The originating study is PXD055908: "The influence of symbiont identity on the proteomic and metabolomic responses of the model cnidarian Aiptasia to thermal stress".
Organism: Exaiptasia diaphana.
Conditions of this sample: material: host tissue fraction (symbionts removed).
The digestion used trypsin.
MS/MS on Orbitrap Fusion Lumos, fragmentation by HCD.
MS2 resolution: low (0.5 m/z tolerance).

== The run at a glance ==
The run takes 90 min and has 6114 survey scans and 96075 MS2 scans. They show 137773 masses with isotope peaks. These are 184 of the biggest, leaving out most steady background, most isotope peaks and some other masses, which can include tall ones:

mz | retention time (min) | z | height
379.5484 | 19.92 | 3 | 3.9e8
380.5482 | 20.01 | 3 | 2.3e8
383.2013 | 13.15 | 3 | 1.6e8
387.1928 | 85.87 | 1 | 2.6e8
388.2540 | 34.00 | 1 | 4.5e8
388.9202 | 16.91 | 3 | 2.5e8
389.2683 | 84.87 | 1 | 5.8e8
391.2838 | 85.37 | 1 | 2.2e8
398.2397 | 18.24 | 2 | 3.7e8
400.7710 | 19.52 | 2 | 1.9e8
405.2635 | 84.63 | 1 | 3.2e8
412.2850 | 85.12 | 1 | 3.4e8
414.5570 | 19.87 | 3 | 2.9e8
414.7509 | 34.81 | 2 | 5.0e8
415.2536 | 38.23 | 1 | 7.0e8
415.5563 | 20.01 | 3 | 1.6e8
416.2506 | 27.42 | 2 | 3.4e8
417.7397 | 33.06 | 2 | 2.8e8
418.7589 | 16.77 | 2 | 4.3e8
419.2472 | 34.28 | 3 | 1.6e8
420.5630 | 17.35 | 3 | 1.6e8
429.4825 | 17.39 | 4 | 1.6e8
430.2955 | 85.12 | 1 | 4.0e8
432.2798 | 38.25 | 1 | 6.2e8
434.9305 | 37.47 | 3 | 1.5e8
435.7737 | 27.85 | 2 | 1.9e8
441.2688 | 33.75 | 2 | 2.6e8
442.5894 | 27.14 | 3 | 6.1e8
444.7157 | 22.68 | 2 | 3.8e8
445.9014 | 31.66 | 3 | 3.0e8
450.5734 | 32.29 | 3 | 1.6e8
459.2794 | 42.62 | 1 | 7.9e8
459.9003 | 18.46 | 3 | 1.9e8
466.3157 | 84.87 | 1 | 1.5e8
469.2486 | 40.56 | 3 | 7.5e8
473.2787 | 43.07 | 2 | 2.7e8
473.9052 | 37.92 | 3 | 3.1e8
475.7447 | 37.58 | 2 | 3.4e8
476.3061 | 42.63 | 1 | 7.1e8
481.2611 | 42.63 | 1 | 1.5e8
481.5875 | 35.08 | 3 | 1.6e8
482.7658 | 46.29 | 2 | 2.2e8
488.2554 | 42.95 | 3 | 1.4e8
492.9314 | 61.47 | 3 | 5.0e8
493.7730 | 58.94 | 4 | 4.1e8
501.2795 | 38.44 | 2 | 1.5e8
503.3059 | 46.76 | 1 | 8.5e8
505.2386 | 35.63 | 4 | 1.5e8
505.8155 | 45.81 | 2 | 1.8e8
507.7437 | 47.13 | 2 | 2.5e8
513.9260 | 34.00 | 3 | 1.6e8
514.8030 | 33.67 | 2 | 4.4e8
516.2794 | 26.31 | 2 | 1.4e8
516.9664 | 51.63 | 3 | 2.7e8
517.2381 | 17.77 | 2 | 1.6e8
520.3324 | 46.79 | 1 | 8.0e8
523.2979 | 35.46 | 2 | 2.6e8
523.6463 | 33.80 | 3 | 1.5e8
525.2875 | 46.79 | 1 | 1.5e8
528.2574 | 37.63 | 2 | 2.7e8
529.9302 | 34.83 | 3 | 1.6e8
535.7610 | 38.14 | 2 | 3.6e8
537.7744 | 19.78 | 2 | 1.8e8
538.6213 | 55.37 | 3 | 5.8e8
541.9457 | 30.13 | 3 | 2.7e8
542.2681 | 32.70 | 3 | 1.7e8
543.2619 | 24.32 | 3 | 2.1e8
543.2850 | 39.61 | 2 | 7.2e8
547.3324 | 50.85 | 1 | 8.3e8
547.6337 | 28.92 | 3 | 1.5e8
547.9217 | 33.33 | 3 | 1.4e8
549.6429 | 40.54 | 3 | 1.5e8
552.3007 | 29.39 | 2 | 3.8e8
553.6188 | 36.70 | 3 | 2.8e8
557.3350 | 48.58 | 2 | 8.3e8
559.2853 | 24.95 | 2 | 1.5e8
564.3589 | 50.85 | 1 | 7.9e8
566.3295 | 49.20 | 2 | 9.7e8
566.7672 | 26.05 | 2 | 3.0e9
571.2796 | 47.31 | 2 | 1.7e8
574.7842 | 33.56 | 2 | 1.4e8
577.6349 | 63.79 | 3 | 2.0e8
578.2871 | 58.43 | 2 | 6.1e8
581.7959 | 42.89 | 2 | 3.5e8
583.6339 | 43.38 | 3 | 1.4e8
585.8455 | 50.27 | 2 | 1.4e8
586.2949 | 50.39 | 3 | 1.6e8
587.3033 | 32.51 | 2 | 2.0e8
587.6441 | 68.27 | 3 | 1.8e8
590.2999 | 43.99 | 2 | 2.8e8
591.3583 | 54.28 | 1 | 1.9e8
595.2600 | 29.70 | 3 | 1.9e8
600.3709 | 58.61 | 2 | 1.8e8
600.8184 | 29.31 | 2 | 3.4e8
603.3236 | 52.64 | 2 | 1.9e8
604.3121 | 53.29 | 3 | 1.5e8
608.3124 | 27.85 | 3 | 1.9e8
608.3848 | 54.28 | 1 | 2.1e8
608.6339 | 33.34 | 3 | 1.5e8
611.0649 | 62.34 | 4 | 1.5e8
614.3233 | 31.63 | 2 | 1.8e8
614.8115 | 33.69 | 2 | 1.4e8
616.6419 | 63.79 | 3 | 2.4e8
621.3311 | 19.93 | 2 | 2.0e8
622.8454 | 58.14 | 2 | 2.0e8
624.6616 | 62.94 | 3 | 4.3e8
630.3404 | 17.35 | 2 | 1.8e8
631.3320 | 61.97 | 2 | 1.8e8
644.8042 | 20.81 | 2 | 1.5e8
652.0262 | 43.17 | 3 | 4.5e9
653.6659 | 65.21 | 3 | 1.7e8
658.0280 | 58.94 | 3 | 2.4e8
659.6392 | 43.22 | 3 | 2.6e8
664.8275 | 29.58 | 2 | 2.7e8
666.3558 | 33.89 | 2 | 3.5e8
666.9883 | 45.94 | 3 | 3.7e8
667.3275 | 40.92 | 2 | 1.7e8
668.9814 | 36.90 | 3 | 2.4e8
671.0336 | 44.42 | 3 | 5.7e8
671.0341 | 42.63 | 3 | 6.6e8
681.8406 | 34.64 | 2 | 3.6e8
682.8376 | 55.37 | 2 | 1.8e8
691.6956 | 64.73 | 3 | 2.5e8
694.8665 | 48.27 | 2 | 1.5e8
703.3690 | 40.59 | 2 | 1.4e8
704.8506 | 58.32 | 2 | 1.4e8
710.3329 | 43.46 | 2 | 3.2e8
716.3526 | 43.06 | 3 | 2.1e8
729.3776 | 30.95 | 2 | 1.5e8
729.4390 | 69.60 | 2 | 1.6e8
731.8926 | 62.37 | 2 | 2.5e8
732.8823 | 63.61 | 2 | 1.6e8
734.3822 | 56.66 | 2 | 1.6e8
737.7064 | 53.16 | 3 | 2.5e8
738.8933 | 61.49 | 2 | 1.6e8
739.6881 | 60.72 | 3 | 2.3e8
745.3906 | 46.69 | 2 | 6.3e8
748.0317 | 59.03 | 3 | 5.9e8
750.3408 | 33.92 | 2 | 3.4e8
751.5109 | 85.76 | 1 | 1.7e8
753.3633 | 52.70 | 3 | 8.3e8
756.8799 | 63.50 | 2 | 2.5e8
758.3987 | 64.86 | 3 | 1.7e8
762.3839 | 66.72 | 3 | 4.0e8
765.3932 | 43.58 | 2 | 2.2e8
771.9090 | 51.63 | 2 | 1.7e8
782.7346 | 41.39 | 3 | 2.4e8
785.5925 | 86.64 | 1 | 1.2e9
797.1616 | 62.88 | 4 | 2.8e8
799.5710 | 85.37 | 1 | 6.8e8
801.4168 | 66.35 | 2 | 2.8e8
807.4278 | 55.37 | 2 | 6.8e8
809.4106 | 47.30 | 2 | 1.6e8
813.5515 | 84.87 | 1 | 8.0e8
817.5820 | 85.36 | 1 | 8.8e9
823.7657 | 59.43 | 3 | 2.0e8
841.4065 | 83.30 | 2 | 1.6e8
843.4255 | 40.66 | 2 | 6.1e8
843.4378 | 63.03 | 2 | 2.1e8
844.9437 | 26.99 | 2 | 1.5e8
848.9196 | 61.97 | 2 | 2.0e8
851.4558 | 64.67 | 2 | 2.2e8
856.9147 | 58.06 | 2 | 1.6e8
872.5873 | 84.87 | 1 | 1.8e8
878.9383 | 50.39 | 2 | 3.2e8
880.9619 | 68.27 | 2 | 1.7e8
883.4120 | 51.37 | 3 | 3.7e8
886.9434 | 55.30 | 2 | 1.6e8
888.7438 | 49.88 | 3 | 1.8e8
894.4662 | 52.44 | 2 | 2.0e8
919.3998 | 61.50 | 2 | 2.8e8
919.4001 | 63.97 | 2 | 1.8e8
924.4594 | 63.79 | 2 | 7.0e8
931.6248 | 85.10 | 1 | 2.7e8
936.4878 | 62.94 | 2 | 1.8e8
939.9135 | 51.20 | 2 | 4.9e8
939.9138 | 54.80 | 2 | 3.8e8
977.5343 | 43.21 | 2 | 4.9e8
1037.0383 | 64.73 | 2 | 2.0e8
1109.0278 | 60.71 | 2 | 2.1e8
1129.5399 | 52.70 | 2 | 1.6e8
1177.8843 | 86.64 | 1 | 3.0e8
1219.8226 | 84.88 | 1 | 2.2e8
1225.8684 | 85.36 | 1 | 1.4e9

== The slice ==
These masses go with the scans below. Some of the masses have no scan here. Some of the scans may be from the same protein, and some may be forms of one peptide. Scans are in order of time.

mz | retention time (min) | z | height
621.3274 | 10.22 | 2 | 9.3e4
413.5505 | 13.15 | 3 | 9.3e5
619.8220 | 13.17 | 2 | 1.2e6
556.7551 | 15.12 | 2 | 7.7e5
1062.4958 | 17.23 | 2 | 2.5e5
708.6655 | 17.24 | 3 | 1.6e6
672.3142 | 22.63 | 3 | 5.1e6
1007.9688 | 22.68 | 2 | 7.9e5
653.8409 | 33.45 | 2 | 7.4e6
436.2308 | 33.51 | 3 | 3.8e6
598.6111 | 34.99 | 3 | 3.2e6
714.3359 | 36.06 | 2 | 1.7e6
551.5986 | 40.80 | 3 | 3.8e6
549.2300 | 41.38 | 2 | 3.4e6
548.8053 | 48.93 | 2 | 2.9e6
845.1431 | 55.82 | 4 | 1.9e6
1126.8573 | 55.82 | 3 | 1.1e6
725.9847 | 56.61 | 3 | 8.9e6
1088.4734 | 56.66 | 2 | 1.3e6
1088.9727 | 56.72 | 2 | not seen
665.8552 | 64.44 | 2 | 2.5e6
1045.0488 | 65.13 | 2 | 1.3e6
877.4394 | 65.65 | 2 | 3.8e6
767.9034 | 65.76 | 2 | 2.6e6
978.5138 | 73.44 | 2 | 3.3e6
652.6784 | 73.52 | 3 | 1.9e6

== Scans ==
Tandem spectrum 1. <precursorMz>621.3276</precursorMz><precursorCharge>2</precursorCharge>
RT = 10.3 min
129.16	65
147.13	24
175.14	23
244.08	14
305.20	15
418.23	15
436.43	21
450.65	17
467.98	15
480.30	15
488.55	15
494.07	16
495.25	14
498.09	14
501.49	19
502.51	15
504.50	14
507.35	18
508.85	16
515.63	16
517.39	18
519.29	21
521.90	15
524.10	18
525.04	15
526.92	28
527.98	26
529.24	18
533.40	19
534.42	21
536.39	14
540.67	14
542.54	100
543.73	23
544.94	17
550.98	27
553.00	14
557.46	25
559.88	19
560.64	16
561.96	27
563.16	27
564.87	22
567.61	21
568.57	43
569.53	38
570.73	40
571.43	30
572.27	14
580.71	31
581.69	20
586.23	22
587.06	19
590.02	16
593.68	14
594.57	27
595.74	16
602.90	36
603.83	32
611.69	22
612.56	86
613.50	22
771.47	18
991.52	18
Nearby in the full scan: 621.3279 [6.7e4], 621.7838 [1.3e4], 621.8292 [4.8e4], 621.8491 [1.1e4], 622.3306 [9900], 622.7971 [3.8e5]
Peaks accounted for: 129.16 y1-H2O; 147.13 y1; 305.20 y3; 418.23 y4; 519.29 y5; 542.54 y10 2+; 570.73 y11 2+; 586.23 b6; 612.56 parent-H2O 2+; 771.47 y7
Best hit: TGPSKDHTLGTK, confident, 99%
Source protein: MAM and LDL-receptor class A domain-containing protein 1-like (A0A913XHN7)

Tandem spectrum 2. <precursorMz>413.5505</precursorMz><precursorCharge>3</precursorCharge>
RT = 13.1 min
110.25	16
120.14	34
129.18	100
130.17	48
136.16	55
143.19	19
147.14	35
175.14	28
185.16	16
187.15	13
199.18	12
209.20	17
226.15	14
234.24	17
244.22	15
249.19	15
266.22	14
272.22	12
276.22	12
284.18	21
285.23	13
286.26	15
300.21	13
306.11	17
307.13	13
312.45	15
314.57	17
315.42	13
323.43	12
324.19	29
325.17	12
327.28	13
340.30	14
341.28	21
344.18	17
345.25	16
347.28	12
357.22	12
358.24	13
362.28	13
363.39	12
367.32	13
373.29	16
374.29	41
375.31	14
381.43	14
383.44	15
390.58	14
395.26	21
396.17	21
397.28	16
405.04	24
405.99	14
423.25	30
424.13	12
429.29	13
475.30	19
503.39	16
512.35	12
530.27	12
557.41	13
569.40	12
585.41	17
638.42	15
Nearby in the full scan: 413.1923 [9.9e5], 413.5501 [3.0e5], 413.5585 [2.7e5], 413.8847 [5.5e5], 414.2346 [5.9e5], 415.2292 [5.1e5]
Peaks accounted for: 129.18 y1-H2O or b2 2+; 136.16 imm(Y); 147.14 y1; 234.24 y2; 286.26 a3; 362.28 y3; 429.29 b4; 475.30 y4; 503.39 b9 2+; 530.27 b5; 638.42 y5
Best hit: KQGDTAYLQSK, confident, 99%
Source protein: MAM and LDL-receptor class A domain-containing protein 1-like (A0A913XHN7)

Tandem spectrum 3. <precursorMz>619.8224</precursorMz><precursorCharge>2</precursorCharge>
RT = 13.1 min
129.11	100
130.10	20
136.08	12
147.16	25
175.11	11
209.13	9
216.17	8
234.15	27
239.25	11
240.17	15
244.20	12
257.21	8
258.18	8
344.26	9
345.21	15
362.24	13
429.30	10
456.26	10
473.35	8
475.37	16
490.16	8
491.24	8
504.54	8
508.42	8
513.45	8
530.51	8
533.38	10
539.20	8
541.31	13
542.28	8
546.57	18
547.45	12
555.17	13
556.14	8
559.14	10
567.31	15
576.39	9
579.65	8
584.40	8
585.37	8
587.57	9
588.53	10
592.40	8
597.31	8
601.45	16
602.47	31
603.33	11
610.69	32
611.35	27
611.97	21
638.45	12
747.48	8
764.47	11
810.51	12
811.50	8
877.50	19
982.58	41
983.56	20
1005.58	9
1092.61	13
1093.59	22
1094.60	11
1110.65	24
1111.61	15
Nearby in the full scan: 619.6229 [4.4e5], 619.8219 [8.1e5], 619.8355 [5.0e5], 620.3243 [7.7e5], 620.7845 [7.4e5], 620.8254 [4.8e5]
Same neutral mass as scan 2, in a different charge state and at about the same time. The peaks in common include that scan's b4, y1, y2, y3, y4 and y5.
Peaks accounted for: 129.11 y1-H2O; 136.08 imm(Y); 147.16 y1; 216.17 y2-H2O; 234.15 y2; 239.25 b2-H2O; 240.17 b2-NH3; 257.21 b2; 344.26 y3-H2O; 345.21 y3-NH3; 362.24 y3; 429.30 b4; 475.37 y4; 584.40 b6-NH3; 601.45 b6; 610.69 parent-H2O 2+; 638.45 y5; 747.48 b7-NH3; 764.47 b7; 810.51 y7; 811.50 y7 isotope; 877.50 b8; 982.58 y9; 983.56 y9 isotope; 1005.58 b9; 1092.61 b10; 1093.59 y10-NH3; 1094.60 y10-NH3 isotope; 1110.65 y10; 1111.61 y10 isotope
Best hit: KQGDTAYLQSK, confident, 99%
Source protein: MAM and LDL-receptor class A domain-containing protein 1-like (A0A913XHN7)

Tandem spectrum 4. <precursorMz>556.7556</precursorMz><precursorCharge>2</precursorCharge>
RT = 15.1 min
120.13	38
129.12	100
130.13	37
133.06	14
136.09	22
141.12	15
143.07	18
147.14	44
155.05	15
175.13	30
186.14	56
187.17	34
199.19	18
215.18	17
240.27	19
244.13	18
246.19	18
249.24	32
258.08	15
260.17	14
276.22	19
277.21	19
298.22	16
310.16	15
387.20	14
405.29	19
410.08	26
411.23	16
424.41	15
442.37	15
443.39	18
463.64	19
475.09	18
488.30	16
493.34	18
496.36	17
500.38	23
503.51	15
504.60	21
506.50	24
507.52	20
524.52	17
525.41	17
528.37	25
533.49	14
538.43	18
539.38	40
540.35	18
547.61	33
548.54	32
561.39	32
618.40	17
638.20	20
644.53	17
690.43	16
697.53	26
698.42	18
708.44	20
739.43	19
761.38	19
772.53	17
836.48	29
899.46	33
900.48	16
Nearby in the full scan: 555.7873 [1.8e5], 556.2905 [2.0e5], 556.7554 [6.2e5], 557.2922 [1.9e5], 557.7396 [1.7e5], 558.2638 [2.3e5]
Peaks accounted for: 129.12 y1-H2O; 136.09 imm(Y); 147.14 y1; 186.14 a2; 258.08 y2-H2O; 276.22 y2; 387.20 y3-NH3; 475.09 b4 or y4; 547.61 parent-H2O 2+; 638.20 b5 or y5; 739.43 y6; 899.46 y7; 900.48 y7 isotope
Best hit: [Carbamidomethyl]-GVC[Carbamidomethyl]TYAQEK, leaning, 65%; else other, doubtful, 35%
Source protein: MAM and LDL-receptor class A domain-containing protein 1-like (A0A913XHN7), if the peptide is right

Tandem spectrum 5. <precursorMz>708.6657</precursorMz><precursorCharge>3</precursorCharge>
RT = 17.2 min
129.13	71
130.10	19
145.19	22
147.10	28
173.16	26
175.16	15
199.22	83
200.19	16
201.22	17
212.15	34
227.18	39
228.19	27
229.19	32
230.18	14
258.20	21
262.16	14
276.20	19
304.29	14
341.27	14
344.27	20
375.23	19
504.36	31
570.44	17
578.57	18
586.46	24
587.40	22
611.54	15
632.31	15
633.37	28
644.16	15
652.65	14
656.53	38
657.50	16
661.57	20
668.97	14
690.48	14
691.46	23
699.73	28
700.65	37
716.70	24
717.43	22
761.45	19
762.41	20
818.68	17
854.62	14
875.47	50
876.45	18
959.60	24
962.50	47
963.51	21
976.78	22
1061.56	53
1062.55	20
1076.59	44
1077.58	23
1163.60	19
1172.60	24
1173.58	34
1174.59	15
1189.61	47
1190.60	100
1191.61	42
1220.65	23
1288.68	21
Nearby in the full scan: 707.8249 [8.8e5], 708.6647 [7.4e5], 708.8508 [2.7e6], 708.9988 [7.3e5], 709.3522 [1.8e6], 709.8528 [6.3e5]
Peaks accounted for: 129.13 y1-H2O; 145.19 a2; 147.10 y1; 173.16 b2; 212.15 b3-H2O; 375.23 y4-NH3; 656.53 y6; 657.50 y6 isotope; 661.57 y13 2+; 818.68 y16 2+; 962.50 y9-NH3; 963.51 y9-NH3 isotope; 976.78 y20 2+; 1163.60 y11; 1220.65 y12
Best hit: ATGSTASVQTGPSADHTYGTSK, fairly confident, 90%
Source protein: MAM and LDL-receptor class A domain-containing protein 1-like (A0A913XHN7)

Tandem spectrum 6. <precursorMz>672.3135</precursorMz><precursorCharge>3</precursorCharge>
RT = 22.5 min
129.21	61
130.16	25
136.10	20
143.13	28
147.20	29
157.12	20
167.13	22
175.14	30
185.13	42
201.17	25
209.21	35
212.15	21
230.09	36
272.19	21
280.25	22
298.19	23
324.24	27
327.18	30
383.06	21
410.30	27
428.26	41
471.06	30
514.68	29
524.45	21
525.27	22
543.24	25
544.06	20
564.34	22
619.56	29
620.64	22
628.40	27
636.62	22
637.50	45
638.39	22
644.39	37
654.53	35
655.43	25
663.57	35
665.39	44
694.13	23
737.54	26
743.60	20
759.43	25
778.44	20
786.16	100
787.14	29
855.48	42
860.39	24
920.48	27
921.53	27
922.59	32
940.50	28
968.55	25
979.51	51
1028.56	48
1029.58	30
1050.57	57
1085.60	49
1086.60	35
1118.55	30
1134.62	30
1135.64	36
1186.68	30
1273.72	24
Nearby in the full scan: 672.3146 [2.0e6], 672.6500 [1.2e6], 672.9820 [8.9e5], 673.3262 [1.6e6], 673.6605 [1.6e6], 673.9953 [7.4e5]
Peaks accounted for: 129.21 y1-H2O; 147.20 y1; 212.15 b2-H2O; 230.09 b2; 327.18 b4-NH3; 514.68 y10 2+; 525.27 b6-NH3; 543.24 y11 2+ or b12 2+; 637.50 y13 2+; 644.39 y6; 694.13 y14 2+; 737.54 y15 2+; 759.43 y7; 786.16 y16 2+; 860.39 y8; 1028.56 y10; 1029.58 y10 isotope; 1085.60 y11; 1086.60 y11 isotope; 1186.68 y12; 1273.72 y13
Best hit: DNGGTPSLSTGPATDHTTGTK, confident, 99%
Source protein: MAM and LDL-receptor class A domain-containing protein 1-like (A0A913XHN7)

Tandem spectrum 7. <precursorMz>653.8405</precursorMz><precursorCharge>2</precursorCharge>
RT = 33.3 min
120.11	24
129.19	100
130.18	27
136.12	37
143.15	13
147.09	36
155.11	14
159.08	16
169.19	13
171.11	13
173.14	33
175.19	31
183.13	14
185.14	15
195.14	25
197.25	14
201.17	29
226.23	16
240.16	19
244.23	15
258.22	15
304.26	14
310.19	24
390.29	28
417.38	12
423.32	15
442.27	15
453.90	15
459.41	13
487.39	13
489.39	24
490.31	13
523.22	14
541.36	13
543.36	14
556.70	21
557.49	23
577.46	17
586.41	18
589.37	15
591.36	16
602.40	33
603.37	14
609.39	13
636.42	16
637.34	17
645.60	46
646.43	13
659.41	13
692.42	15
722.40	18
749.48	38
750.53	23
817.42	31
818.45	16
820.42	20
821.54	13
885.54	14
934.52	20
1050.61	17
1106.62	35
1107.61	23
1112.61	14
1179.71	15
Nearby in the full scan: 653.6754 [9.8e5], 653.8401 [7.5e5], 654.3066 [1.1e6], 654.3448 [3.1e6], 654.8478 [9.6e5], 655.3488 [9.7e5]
Peaks accounted for: 120.11 imm(F); 173.14 a2; 175.19 y1; 183.13 b2-H2O; 201.17 b2; 240.16 b3-H2O; 258.22 b3; 390.29 y3; 487.39 b5; 489.39 y4; 541.36 b6-NH3; 602.40 y5; 603.37 y5 isotope; 749.48 y6; 750.53 y6 isotope; 820.42 y7; 821.54 y7 isotope; 934.52 y8; 1106.62 y10; 1107.61 y10 isotope
Best hit: VTGDNAFLVSQR, confident, 99%
Source protein: MAM and LDL-receptor class A domain-containing protein 1-like (A0A913XHN7)

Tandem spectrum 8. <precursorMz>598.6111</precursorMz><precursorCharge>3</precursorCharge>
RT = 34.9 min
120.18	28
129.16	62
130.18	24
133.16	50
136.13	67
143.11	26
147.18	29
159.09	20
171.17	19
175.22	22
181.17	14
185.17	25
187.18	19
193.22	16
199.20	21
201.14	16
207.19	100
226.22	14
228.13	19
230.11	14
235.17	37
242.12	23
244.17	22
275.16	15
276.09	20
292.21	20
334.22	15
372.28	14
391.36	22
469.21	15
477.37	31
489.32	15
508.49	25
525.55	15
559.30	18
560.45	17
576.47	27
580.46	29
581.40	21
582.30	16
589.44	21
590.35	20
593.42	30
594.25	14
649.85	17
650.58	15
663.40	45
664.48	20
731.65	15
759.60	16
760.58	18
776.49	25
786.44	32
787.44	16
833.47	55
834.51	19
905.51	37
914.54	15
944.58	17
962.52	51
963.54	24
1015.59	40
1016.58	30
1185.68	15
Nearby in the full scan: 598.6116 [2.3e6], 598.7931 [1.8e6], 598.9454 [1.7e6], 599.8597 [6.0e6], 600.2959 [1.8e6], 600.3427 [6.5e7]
Peaks accounted for: 129.16 y1-H2O; 136.13 imm(Y); 147.18 y1; 275.16 y2; 276.09 b2; 508.49 y8 2+; 593.42 y10 2+; 649.85 y11 2+; 731.65 y12 2+; 786.44 y6; 787.44 y6 isotope; 914.54 y7; 1015.59 y8; 1016.58 y8 isotope; 1185.68 y10
Best hit: DC[Carbamidomethyl]GYLGITQSTC[Carbamidomethyl]YKK, confident, 99%
Source protein: MAM and LDL-receptor class A domain-containing protein 1-like (A0A913XHN7)

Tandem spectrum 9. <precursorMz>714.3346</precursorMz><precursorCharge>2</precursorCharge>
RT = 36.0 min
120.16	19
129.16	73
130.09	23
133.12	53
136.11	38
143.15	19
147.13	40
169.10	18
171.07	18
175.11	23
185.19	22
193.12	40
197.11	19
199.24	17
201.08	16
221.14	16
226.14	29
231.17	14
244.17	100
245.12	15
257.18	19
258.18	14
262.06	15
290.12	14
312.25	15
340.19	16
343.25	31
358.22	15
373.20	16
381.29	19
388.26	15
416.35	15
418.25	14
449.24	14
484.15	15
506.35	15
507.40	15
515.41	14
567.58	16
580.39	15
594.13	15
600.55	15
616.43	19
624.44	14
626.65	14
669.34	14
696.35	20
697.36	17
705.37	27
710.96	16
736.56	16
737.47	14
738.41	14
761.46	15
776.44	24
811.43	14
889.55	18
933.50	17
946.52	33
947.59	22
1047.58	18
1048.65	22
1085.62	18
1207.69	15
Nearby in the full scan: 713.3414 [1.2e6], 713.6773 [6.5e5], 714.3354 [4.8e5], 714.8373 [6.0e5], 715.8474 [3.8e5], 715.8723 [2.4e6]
Peaks accounted for: 129.16 y1-H2O; 136.11 imm(Y); 147.13 y1; 193.12 a2; 221.14 b2; 226.14 y2-H2O; 244.17 y2; 343.25 y3; 381.29 b3; 616.43 y6; 705.37 parent-H2O 2+; 776.44 y7; 889.55 y8; 946.52 y9; 947.59 y9 isotope; 1047.58 y10; 1207.69 y11
Best hit: GYC[Carbamidomethyl]TGLC[Carbamidomethyl]SSVVPK, confident, 99%
Source protein: MAM and LDL-receptor class A domain-containing protein 1-like (A0A913XHN7)

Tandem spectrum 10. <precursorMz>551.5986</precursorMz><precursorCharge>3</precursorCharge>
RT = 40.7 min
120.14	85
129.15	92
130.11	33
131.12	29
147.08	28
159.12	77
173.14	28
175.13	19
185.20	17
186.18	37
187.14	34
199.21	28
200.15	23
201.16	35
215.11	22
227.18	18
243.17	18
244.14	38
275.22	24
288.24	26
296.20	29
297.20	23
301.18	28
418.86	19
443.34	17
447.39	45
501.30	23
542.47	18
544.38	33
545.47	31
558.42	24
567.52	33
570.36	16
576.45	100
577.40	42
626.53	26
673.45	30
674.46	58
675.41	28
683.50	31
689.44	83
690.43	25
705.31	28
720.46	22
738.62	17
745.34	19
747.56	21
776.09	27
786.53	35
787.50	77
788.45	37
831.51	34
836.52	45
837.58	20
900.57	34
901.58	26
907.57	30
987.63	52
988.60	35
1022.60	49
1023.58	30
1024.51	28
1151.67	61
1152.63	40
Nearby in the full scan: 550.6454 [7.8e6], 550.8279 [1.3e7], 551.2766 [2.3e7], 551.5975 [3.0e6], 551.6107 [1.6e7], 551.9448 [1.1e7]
Peaks accounted for: 120.14 imm(F); 159.12 imm(W); 175.13 y1; 288.24 b2; 501.30 b4; 626.53 y10 2+; 683.50 y11 2+; 689.44 b11 2+
Best hit: WTNVKGDQFDWTR, leaning, 65%; else other, doubtful, 35%
Source protein: MAM and LDL-receptor class A domain-containing protein 1-like (A0A913XHN7), if the peptide is right

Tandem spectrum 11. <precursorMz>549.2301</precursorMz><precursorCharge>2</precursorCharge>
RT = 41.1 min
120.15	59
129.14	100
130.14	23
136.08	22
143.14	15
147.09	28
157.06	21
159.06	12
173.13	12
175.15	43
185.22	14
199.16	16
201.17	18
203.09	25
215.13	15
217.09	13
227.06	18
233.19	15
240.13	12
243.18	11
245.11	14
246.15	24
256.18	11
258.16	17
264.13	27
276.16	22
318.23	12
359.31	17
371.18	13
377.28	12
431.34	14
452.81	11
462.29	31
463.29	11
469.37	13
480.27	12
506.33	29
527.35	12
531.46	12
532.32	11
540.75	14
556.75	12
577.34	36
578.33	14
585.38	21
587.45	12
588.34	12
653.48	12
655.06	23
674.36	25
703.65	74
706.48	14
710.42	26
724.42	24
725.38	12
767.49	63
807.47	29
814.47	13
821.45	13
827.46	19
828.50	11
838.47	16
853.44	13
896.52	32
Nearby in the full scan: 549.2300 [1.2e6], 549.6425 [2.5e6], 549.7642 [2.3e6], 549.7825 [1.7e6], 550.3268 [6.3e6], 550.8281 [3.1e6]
Peaks accounted for: 120.15 imm(F); 159.06 imm(W); 175.15 y1; 217.09 a2; 227.06 b2-H2O; 245.11 b2; 258.16 y2-H2O; 276.16 y2; 462.29 y3; 463.29 y3 isotope; 577.34 y4; 578.33 y4 isotope; 724.42 y5; 725.38 y5 isotope; 853.44 y6
Best hit: EDEFDWTR, confident, 99%
Source protein: MAM and LDL-receptor class A domain-containing protein 1-like (A0A913XHN7)

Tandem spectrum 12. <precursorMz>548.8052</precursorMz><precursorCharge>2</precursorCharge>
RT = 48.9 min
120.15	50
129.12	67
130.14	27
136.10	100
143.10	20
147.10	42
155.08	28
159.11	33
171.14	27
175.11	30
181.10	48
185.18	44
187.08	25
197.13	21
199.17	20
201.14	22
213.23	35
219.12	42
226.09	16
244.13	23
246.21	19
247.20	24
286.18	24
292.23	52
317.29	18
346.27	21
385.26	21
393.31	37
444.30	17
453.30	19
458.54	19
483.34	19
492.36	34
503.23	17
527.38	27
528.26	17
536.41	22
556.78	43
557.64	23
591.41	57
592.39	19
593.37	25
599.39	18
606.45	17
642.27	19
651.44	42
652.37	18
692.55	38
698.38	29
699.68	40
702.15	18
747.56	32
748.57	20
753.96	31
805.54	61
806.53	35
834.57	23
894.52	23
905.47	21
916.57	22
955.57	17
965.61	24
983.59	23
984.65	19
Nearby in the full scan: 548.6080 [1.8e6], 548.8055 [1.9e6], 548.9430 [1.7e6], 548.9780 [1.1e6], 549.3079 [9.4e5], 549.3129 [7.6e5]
Peaks accounted for: 120.15 imm(F); 129.12 y1-H2O; 147.10 y1; 292.23 b2; 317.29 y3; 593.37 y5; 651.44 b5; 652.37 b5 isotope; 692.55 y6; 805.54 y7; 806.53 y7 isotope; 916.57 y8-NH3
Best hit: YQIVFEGIK, confident, 99%
Source protein: MAM and LDL-receptor class A domain-containing protein 1-like (A0A913XHN7)

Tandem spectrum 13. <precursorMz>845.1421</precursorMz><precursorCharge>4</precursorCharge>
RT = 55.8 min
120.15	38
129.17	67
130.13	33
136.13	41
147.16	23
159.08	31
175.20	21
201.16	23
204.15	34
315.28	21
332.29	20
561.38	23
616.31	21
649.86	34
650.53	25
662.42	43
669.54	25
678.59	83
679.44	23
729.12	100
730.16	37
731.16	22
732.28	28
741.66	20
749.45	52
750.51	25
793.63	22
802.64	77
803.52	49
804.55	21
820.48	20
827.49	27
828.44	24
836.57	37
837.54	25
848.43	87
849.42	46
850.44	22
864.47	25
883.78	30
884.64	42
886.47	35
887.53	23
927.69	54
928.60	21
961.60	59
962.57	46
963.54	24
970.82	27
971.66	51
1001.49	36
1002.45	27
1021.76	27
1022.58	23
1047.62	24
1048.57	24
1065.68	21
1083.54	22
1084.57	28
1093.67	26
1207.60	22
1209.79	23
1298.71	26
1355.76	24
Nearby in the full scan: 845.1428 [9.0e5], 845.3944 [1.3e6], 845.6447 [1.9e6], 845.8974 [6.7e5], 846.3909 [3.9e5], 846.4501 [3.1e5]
Peaks accounted for: 120.15 imm(F); 129.17 a2 or y1-H2O; 136.13 imm(Y); 147.16 y1; 159.08 imm(W); 204.15 y2; 315.28 y3-NH3; 332.29 y3; 561.38 y6; 649.86 y13 2+; 662.42 y7; 678.59 y14 2+; 749.45 y8; 750.51 y8 isotope; 793.63 y16-H2O 2+; 802.64 y16 2+; 820.48 a7; 848.43 b7; 849.42 b7 isotope; 883.78 y17 2+; 886.47 y9; 887.53 y9 isotope; 927.69 y18 2+; 961.60 b18 2+ or b8; 970.82 y19 2+; 1001.49 y10; 1002.45 y10 isotope; 1021.76 y20 2+; 1048.57 b9; 1084.57 y22-H2O 2+; 1093.67 y22 2+; 1298.71 y13; 1355.76 y14
Best hit: VGDKFDWISGSGSTSSYFTGPSIDHSTGTAQGK, confident, 99%
Source protein: MAM and LDL-receptor class A domain-containing protein 1-like (A0A913XHN7)

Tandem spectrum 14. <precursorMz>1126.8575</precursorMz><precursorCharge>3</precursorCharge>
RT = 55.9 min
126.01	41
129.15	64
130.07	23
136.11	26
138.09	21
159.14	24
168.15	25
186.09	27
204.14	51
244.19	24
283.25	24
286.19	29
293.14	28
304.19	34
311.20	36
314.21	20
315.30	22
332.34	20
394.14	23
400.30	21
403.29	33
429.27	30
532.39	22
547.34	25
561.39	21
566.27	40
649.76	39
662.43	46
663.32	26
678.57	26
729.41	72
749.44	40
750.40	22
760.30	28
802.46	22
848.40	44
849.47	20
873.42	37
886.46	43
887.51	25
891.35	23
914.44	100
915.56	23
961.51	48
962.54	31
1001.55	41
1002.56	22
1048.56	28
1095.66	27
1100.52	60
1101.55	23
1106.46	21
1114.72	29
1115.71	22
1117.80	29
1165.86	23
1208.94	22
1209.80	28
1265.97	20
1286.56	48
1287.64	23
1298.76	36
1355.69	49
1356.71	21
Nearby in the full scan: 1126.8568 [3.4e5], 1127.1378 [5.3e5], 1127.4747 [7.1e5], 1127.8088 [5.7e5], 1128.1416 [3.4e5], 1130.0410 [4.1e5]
Peaks accounted for: 129.15 a2 or y1-H2O; 136.11 imm(Y); 159.14 imm(W); 186.09 y2-H2O; 204.14 y2; 244.19 a3; 314.21 y3-H2O; 315.30 y3-NH3; 332.34 y3; 400.30 b4; 403.29 y4; 547.34 b5; 561.39 y6; 662.43 y7; 663.32 y7 isotope; 678.57 y14 2+; 749.44 y8; 750.40 y8 isotope; 802.46 y16 2+; 848.40 b7; 849.47 b7 isotope; 886.46 y9; 887.51 y9 isotope; 961.51 b8 or b18 2+; 1001.55 y10; 1002.56 y10 isotope; 1048.56 b9; 1114.72 y11; 1115.71 y11 isotope; 1165.86 y24 2+; 1208.94 y25 2+; 1265.97 y26 2+; 1298.76 y13; 1355.69 y14; 1356.71 y14 isotope
Best hit: VGDKFDWISGSGSTSSYFTGPSIDHSTGTAQGK at M+1, confident, 99%
Source protein: MAM and LDL-receptor class A domain-containing protein 1-like (A0A913XHN7)

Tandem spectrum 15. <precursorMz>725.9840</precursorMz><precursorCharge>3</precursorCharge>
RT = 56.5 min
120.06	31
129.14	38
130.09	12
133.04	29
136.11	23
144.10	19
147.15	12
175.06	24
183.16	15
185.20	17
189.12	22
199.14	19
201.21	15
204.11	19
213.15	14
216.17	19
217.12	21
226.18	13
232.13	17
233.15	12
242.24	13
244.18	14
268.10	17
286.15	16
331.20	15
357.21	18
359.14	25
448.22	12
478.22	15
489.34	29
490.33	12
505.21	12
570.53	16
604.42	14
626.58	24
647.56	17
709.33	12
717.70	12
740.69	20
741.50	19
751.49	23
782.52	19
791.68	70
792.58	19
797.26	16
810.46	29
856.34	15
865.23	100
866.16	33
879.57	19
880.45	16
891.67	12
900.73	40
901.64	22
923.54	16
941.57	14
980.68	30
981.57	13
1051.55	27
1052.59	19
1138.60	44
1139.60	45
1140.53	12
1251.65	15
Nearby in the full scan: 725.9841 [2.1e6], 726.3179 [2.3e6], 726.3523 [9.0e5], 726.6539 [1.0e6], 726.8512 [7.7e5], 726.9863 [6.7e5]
Peaks accounted for: 120.06 imm(F); 175.06 y1; 189.12 a2; 199.14 b2-H2O; 217.12 b2; 359.14 b3-H2O; 448.22 b4; 489.34 y3; 490.33 y3 isotope; 604.42 y4; 626.58 y10 2+; 751.49 y5; 791.68 y13 2+; 810.46 b7; 865.23 y14 2+; 879.57 y6; 891.67 y15-H2O 2+; 900.73 y15 2+; 980.68 y16 2+; 1051.55 y8; 1052.59 y8 isotope; 1138.60 y9; 1251.65 y10
Best hit: DTC[Carbamidomethyl]AFTNDLSGDKFDWQR, confident, 99%
Source protein: MAM and LDL-receptor class A domain-containing protein 1-like (A0A913XHN7)

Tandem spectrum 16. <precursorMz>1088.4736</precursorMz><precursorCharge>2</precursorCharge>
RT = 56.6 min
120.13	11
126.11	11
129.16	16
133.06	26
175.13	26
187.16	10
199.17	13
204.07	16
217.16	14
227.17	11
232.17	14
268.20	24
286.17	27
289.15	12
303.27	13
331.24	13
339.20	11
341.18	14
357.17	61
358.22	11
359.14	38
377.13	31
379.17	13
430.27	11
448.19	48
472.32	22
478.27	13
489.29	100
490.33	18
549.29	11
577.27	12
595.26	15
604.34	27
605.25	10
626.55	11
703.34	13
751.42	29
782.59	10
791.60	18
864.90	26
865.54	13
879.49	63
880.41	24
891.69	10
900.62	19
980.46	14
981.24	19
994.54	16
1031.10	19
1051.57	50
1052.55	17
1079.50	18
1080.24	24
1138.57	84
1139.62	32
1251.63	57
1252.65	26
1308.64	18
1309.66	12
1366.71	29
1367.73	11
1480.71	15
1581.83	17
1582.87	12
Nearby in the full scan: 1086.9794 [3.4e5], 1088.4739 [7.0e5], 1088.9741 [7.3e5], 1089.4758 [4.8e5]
The same neutral mass as scan 15, in a different charge state and at about the same time. The peaks in common include scan 15's y8, y9, y10, y10 2+, y13 2+, y14 2+, y15 2+ and y16 2+.
Peaks accounted for: 120.13 imm(F); 175.13 y1; 199.17 b2-H2O; 217.16 b2; 286.17 y2-NH3; 303.27 y2; 359.14 b3-H2O; 377.13 b3; 430.27 b4-H2O; 448.19 b4; 472.32 y3-NH3; 489.29 y3; 490.33 y3 isotope; 577.27 b5-H2O; 595.26 b5; 604.34 y4; 605.25 y4 isotope; 626.55 y10 2+; 751.42 y5; 791.60 y13 2+; 864.90 y14 2+; 879.49 y6; 880.41 y6 isotope; 900.62 y15 2+; 980.46 y16 2+; 994.54 y7; 1031.10 y17 2+; 1051.57 y8; 1052.55 y8 isotope; 1079.50 parent-H2O 2+; 1138.57 y9; 1139.62 y9 isotope; 1251.63 y10; 1252.65 y10 isotope; 1366.71 y11; 1367.73 y11 isotope; 1480.71 y12; 1581.83 y13; 1582.87 y13 isotope
Best hit: DTC[Carbamidomethyl]AFTNDLSGDKFDWQR, confident, 99%
Source protein: MAM and LDL-receptor class A domain-containing protein 1-like (A0A913XHN7)

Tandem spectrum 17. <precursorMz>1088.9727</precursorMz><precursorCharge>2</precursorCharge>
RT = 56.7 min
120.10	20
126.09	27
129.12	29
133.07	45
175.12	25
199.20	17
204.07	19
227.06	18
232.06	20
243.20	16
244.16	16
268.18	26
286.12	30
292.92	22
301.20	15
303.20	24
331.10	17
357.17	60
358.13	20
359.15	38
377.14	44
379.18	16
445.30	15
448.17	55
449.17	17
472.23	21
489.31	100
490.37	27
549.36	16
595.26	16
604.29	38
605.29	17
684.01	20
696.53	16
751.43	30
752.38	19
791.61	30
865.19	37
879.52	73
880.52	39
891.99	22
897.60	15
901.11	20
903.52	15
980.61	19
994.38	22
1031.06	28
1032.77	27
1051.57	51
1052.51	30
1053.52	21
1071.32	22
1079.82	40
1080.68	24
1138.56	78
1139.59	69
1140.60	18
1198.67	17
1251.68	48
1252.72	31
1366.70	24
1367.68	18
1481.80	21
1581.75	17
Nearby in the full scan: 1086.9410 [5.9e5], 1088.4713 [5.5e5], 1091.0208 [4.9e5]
Peaks accounted for: 120.10 imm(F); 175.12 y1; 199.20 b2-H2O; 303.20 y2; 359.15 b3-H2O; 377.14 b3; 448.17 b4; 449.17 b4 isotope; 472.23 y3-NH3; 489.31 y3; 490.37 y3 isotope; 595.26 b5; 604.29 y4; 605.29 y4 isotope; 684.01 y11 2+; 751.43 y5; 752.38 y5 isotope; 791.61 y13 2+; 865.19 y14 2+; 879.52 y6; 880.52 y6 isotope; 980.61 y16 2+; 994.38 y7; 1031.06 y17 2+; 1051.57 y8; 1052.51 y8 isotope; 1079.82 parent-H2O 2+; 1138.56 y9; 1139.59 y9 isotope; 1251.68 y10; 1252.72 y10 isotope; 1366.70 y11; 1367.68 y11 isotope; 1581.75 y13
Best hit: DTC[Carbamidomethyl]AFTNDLSGDKFDWQR at M+1, confident, 99%
Source protein: MAM and LDL-receptor class A domain-containing protein 1-like (A0A913XHN7)

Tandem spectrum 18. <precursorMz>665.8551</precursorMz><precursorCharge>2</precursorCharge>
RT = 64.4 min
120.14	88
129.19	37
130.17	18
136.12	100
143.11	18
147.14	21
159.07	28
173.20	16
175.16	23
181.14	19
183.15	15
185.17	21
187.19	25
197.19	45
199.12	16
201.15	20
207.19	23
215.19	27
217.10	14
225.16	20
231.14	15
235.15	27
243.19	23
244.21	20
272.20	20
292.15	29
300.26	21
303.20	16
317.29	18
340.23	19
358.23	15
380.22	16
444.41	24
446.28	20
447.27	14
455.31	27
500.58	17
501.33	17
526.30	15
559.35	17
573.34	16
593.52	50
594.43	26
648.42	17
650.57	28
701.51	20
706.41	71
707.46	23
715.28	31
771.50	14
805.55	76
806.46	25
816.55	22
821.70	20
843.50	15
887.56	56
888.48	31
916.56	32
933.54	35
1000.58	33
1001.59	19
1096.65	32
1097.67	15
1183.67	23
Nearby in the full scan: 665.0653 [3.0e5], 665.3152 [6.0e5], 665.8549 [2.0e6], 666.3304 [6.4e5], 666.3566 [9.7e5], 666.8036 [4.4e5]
Peaks accounted for: 129.19 y1-H2O; 136.12 imm(Y); 147.14 y1; 207.19 a2; 217.10 b2-H2O; 235.15 b2; 243.19 y2-NH3; 300.26 y3-NH3; 317.29 y3; 380.22 b3-H2O; 446.28 y4; 526.30 b4; 593.52 y5; 594.43 y5 isotope; 706.41 y6; 707.46 y6 isotope; 805.55 y7; 806.46 y7 isotope; 916.56 y8-NH3; 933.54 y8; 1096.65 y9; 1097.67 y9 isotope; 1183.67 y10
Best hit: FSYQVLFEGIK, confident, 99%
Source protein: MAM and LDL-receptor class A domain-containing protein 1-like (A0A913XHN7)

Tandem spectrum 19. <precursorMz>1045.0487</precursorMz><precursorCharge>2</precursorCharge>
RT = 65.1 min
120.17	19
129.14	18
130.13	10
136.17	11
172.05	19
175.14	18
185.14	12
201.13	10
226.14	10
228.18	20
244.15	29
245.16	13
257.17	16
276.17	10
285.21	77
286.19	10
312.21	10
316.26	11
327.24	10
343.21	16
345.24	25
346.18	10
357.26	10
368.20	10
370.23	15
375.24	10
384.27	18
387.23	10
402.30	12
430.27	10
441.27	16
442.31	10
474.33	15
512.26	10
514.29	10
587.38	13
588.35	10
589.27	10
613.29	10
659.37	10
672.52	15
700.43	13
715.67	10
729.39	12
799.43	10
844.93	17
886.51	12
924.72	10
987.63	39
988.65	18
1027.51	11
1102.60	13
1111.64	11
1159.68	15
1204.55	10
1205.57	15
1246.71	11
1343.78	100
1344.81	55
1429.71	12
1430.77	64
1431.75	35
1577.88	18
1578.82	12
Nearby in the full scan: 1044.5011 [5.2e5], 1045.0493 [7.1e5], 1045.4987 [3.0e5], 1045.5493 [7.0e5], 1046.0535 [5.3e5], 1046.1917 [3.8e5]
Peaks accounted for: 120.17 imm(F); 172.05 b2; 175.14 y1; 257.17 a3; 285.21 b3; 327.24 y3-H2O; 345.24 y3; 384.27 b4; 474.33 y4; 512.26 b5; 587.38 y5; 659.37 b6; 672.52 y13 2+; 700.43 y6; 729.39 b7-NH3; 799.43 y7; 987.63 y9; 988.65 y9 isotope; 1102.60 b11 or y10; 1159.68 y11; 1246.71 y12; 1343.78 y13; 1344.81 y13 isotope; 1430.77 y14; 1431.75 y14 isotope; 1577.88 y15; 1578.82 y15 isotope
Best hit: NGLVQFSPSGDSTVILEGIR, confident, 99%
Source protein: MAM and LDL-receptor class A domain-containing protein 1-like (A0A913XHN7)

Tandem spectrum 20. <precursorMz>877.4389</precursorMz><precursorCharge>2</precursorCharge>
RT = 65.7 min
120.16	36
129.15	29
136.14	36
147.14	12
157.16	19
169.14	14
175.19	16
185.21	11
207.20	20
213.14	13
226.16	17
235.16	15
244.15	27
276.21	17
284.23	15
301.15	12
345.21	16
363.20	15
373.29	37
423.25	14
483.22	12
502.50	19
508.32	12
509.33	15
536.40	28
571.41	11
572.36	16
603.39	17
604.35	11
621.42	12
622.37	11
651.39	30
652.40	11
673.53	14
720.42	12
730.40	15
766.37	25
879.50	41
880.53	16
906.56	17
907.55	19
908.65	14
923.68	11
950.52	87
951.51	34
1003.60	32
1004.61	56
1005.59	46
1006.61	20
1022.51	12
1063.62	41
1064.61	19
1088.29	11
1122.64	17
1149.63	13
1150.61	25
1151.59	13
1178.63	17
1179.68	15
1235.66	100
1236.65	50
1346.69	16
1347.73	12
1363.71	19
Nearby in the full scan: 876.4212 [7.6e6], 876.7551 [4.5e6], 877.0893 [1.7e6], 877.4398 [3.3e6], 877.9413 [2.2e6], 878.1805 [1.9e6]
Peaks accounted for: 120.16 imm(F); 129.15 a2; 157.16 b2; 175.19 y1; 226.16 b3-H2O; 244.15 b3; 363.20 a4; 373.29 b4-H2O; 423.25 y3; 536.40 y4; 651.39 y5; 652.40 y5 isotope; 766.37 y6; 879.50 y7; 880.53 y7 isotope; 950.52 y8; 951.51 y8 isotope; 1063.62 y9; 1064.61 y9 isotope; 1178.63 y10; 1179.68 y10 isotope; 1235.66 y11; 1236.65 y11 isotope; 1346.69 y12-NH3; 1347.73 y12-NH3 isotope; 1363.71 y12
Best hit: GVSFQGDIALDDITFR, confident, 99%
Source protein: MAM and LDL-receptor class A domain-containing protein 1-like (A0A913XHN7)

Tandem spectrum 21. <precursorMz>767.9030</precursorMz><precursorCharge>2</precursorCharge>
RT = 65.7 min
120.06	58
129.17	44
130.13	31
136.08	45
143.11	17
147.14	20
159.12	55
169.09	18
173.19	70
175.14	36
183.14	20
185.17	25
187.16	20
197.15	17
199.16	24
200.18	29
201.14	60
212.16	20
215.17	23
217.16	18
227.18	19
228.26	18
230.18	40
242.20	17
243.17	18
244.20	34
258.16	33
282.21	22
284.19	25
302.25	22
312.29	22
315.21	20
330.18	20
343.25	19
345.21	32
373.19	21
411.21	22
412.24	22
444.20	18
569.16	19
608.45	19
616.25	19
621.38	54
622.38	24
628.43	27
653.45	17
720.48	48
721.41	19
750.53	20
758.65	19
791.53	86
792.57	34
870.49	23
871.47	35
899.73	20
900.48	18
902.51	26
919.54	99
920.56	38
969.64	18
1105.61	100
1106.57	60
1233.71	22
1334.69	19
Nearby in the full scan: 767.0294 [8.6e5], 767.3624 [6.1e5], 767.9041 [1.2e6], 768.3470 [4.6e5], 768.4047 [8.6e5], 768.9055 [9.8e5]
Peaks accounted for: 120.06 imm(F); 159.12 imm(W); 173.19 a2; 175.14 y1; 183.14 b2-H2O; 201.14 b2; 284.19 b3-H2O; 302.25 b3; 345.21 y3; 412.24 b4-H2O; 616.25 b5; 621.38 y5; 622.38 y5 isotope; 720.48 y6; 721.41 y6 isotope; 791.53 y7; 792.57 y7 isotope; 902.51 y8-NH3; 919.54 y8; 920.56 y8 isotope; 1105.61 y9; 1106.57 y9 isotope; 1233.71 y10; 1334.69 y11
Best hit: SLTQWQAVFEGIR, confident, 99%
Source protein: MAM and LDL-receptor class A domain-containing protein 1-like (A0A913XHN7)

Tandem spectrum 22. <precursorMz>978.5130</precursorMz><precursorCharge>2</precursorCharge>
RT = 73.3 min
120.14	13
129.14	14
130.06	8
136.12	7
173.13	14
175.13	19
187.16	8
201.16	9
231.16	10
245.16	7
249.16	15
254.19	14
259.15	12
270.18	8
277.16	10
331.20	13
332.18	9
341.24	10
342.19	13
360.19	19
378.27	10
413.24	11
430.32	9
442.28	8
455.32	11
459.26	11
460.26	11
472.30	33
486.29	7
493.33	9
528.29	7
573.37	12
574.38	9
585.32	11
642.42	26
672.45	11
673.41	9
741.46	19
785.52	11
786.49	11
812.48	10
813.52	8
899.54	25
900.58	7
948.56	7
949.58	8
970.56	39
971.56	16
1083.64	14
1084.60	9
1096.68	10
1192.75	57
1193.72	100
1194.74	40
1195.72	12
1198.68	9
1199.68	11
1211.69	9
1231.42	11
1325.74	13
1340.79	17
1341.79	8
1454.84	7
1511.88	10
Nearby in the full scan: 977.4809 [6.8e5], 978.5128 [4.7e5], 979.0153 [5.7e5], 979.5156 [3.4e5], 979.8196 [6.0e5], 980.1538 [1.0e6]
Peaks accounted for: 120.14 imm(F); 136.12 imm(Y); 173.13 b2; 175.13 y1; 254.19 b3-H2O; 331.20 y3; 341.24 b4-H2O; 342.19 b4-NH3; 442.28 y4-H2O; 460.26 y4; 486.29 b6-NH3; 573.37 y5; 672.45 y6; 785.52 y7; 948.56 y8; 1192.75 y10
Best hit: ATVSSGNFPFYIVIEGVR, confident, 99%
Source protein: MAM and LDL-receptor class A domain-containing protein 1-like (A0A913XHN7)

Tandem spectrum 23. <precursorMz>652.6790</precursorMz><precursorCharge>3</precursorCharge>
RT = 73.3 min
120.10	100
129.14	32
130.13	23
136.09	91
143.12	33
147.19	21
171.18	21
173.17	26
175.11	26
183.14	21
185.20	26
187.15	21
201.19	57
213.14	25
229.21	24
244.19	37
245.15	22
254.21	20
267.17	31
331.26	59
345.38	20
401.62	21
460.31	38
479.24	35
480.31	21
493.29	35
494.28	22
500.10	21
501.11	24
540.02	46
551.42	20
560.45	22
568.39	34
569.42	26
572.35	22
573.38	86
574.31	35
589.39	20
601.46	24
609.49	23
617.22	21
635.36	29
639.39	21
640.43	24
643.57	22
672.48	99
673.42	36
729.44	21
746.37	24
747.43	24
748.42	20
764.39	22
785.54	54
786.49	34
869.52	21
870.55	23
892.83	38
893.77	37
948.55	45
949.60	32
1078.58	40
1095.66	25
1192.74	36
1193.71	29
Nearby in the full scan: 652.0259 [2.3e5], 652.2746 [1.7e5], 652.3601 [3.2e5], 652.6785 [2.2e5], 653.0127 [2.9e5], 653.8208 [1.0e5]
Same neutral mass as scan 22, at another charge and at about the same time. The peaks in common include scan 22's y1, y3, y4, y5, y6, y7, y8 and y10.
Peaks accounted for: 120.10 imm(F); 136.09 imm(Y); 173.17 b2; 175.11 y1; 244.19 a3; 254.21 b3-H2O; 331.26 y3; 460.31 y4; 573.38 y5; 574.31 y5 isotope; 617.22 b7; 672.48 y6; 673.42 y6 isotope; 746.37 b8-H2O; 764.39 b8; 785.54 y7; 786.49 y7 isotope; 892.83 y16 2+; 948.55 y8; 949.60 y8 isotope; 1095.66 y9; 1192.74 y10; 1193.71 y10 isotope
Best hit: ATVSSGNFPFYIVIEGVR, confident, 99%
Source protein: MAM and LDL-receptor class A domain-containing protein 1-like (A0A913XHN7)

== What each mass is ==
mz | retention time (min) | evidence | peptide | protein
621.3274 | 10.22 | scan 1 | TGPSKDHTLGTK | MAM and LDL-receptor class A domain-containing protein 1-like (A0A913XHN7)
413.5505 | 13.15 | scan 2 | KQGDTAYLQSK | MAM and LDL-receptor class A domain-containing protein 1-like (A0A913XHN7)
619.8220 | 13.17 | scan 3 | KQGDTAYLQSK | MAM and LDL-receptor class A domain-containing protein 1-like (A0A913XHN7)
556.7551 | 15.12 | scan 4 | [Carbamidomethyl]-GVC[Carbamidomethyl]TYAQEK (uncertain) | MAM and LDL-receptor class A domain-containing protein 1-like (A0A913XHN7), if the peptide is right
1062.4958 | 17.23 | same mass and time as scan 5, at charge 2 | ATGSTASVQTGPSADHTYGTSK | MAM and LDL-receptor class A domain-containing protein 1-like (A0A913XHN7)
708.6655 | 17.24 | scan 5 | ATGSTASVQTGPSADHTYGTSK | MAM and LDL-receptor class A domain-containing protein 1-like (A0A913XHN7)
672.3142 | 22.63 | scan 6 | DNGGTPSLSTGPATDHTTGTK | MAM and LDL-receptor class A domain-containing protein 1-like (A0A913XHN7)
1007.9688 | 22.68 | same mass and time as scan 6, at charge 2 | DNGGTPSLSTGPATDHTTGTK | MAM and LDL-receptor class A domain-containing protein 1-like (A0A913XHN7)
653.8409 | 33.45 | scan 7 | VTGDNAFLVSQR | MAM and LDL-receptor class A domain-containing protein 1-like (A0A913XHN7)
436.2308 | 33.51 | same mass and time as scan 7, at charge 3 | VTGDNAFLVSQR | MAM and LDL-receptor class A domain-containing protein 1-like (A0A913XHN7)
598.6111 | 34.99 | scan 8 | DC[Carbamidomethyl]GYLGITQSTC[Carbamidomethyl]YKK | MAM and LDL-receptor class A domain-containing protein 1-like (A0A913XHN7)
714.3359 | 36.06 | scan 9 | GYC[Carbamidomethyl]TGLC[Carbamidomethyl]SSVVPK | MAM and LDL-receptor class A domain-containing protein 1-like (A0A913XHN7)
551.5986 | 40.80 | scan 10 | WTNVKGDQFDWTR (uncertain) | MAM and LDL-receptor class A domain-containing protein 1-like (A0A913XHN7), if the peptide is right
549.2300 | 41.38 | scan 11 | EDEFDWTR | MAM and LDL-receptor class A domain-containing protein 1-like (A0A913XHN7)
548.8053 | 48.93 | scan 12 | YQIVFEGIK | MAM and LDL-receptor class A domain-containing protein 1-like (A0A913XHN7)
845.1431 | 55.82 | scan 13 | VGDKFDWISGSGSTSSYFTGPSIDHSTGTAQGK | MAM and LDL-receptor class A domain-containing protein 1-like (A0A913XHN7)
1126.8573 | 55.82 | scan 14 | VGDKFDWISGSGSTSSYFTGPSIDHSTGTAQGK at M+1 | MAM and LDL-receptor class A domain-containing protein 1-like (A0A913XHN7)
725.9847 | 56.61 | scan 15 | DTC[Carbamidomethyl]AFTNDLSGDKFDWQR | MAM and LDL-receptor class A domain-containing protein 1-like (A0A913XHN7)
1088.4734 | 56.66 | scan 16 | DTC[Carbamidomethyl]AFTNDLSGDKFDWQR | MAM and LDL-receptor class A domain-containing protein 1-like (A0A913XHN7)
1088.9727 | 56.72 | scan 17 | DTC[Carbamidomethyl]AFTNDLSGDKFDWQR at M+1 | MAM and LDL-receptor class A domain-containing protein 1-like (A0A913XHN7)
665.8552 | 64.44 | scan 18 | FSYQVLFEGIK | MAM and LDL-receptor class A domain-containing protein 1-like (A0A913XHN7)
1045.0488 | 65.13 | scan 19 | NGLVQFSPSGDSTVILEGIR | MAM and LDL-receptor class A domain-containing protein 1-like (A0A913XHN7)
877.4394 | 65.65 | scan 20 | GVSFQGDIALDDITFR | MAM and LDL-receptor class A domain-containing protein 1-like (A0A913XHN7)
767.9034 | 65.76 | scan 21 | SLTQWQAVFEGIR | MAM and LDL-receptor class A domain-containing protein 1-like (A0A913XHN7)
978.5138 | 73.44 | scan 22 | ATVSSGNFPFYIVIEGVR | MAM and LDL-receptor class A domain-containing protein 1-like (A0A913XHN7)
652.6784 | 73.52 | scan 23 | ATVSSGNFPFYIVIEGVR | MAM and LDL-receptor class A domain-containing protein 1-like (A0A913XHN7)

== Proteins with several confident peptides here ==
- Scans 1, 2, 3, 5, 6, 7, 8, 9, 11, 12, 13, 14, 15, 16, 17, 18, 19, 20, 21, 22 and 23: 16 peptides of MAM and LDL-receptor class A domain-containing protein 1-like (A0A913XHN7). These scans cover residues 134-141, 593-603, 643-675, 686-697, 943-978, 1015-1036, 1188-1199, 1289-1297, 1527-1547, 1561-1571, 1627-1644, 1831-1843, 1893-1907, 2241-2253 and 2284-2301 of its 6965 residues. Scans 4 and 10 may belong here too.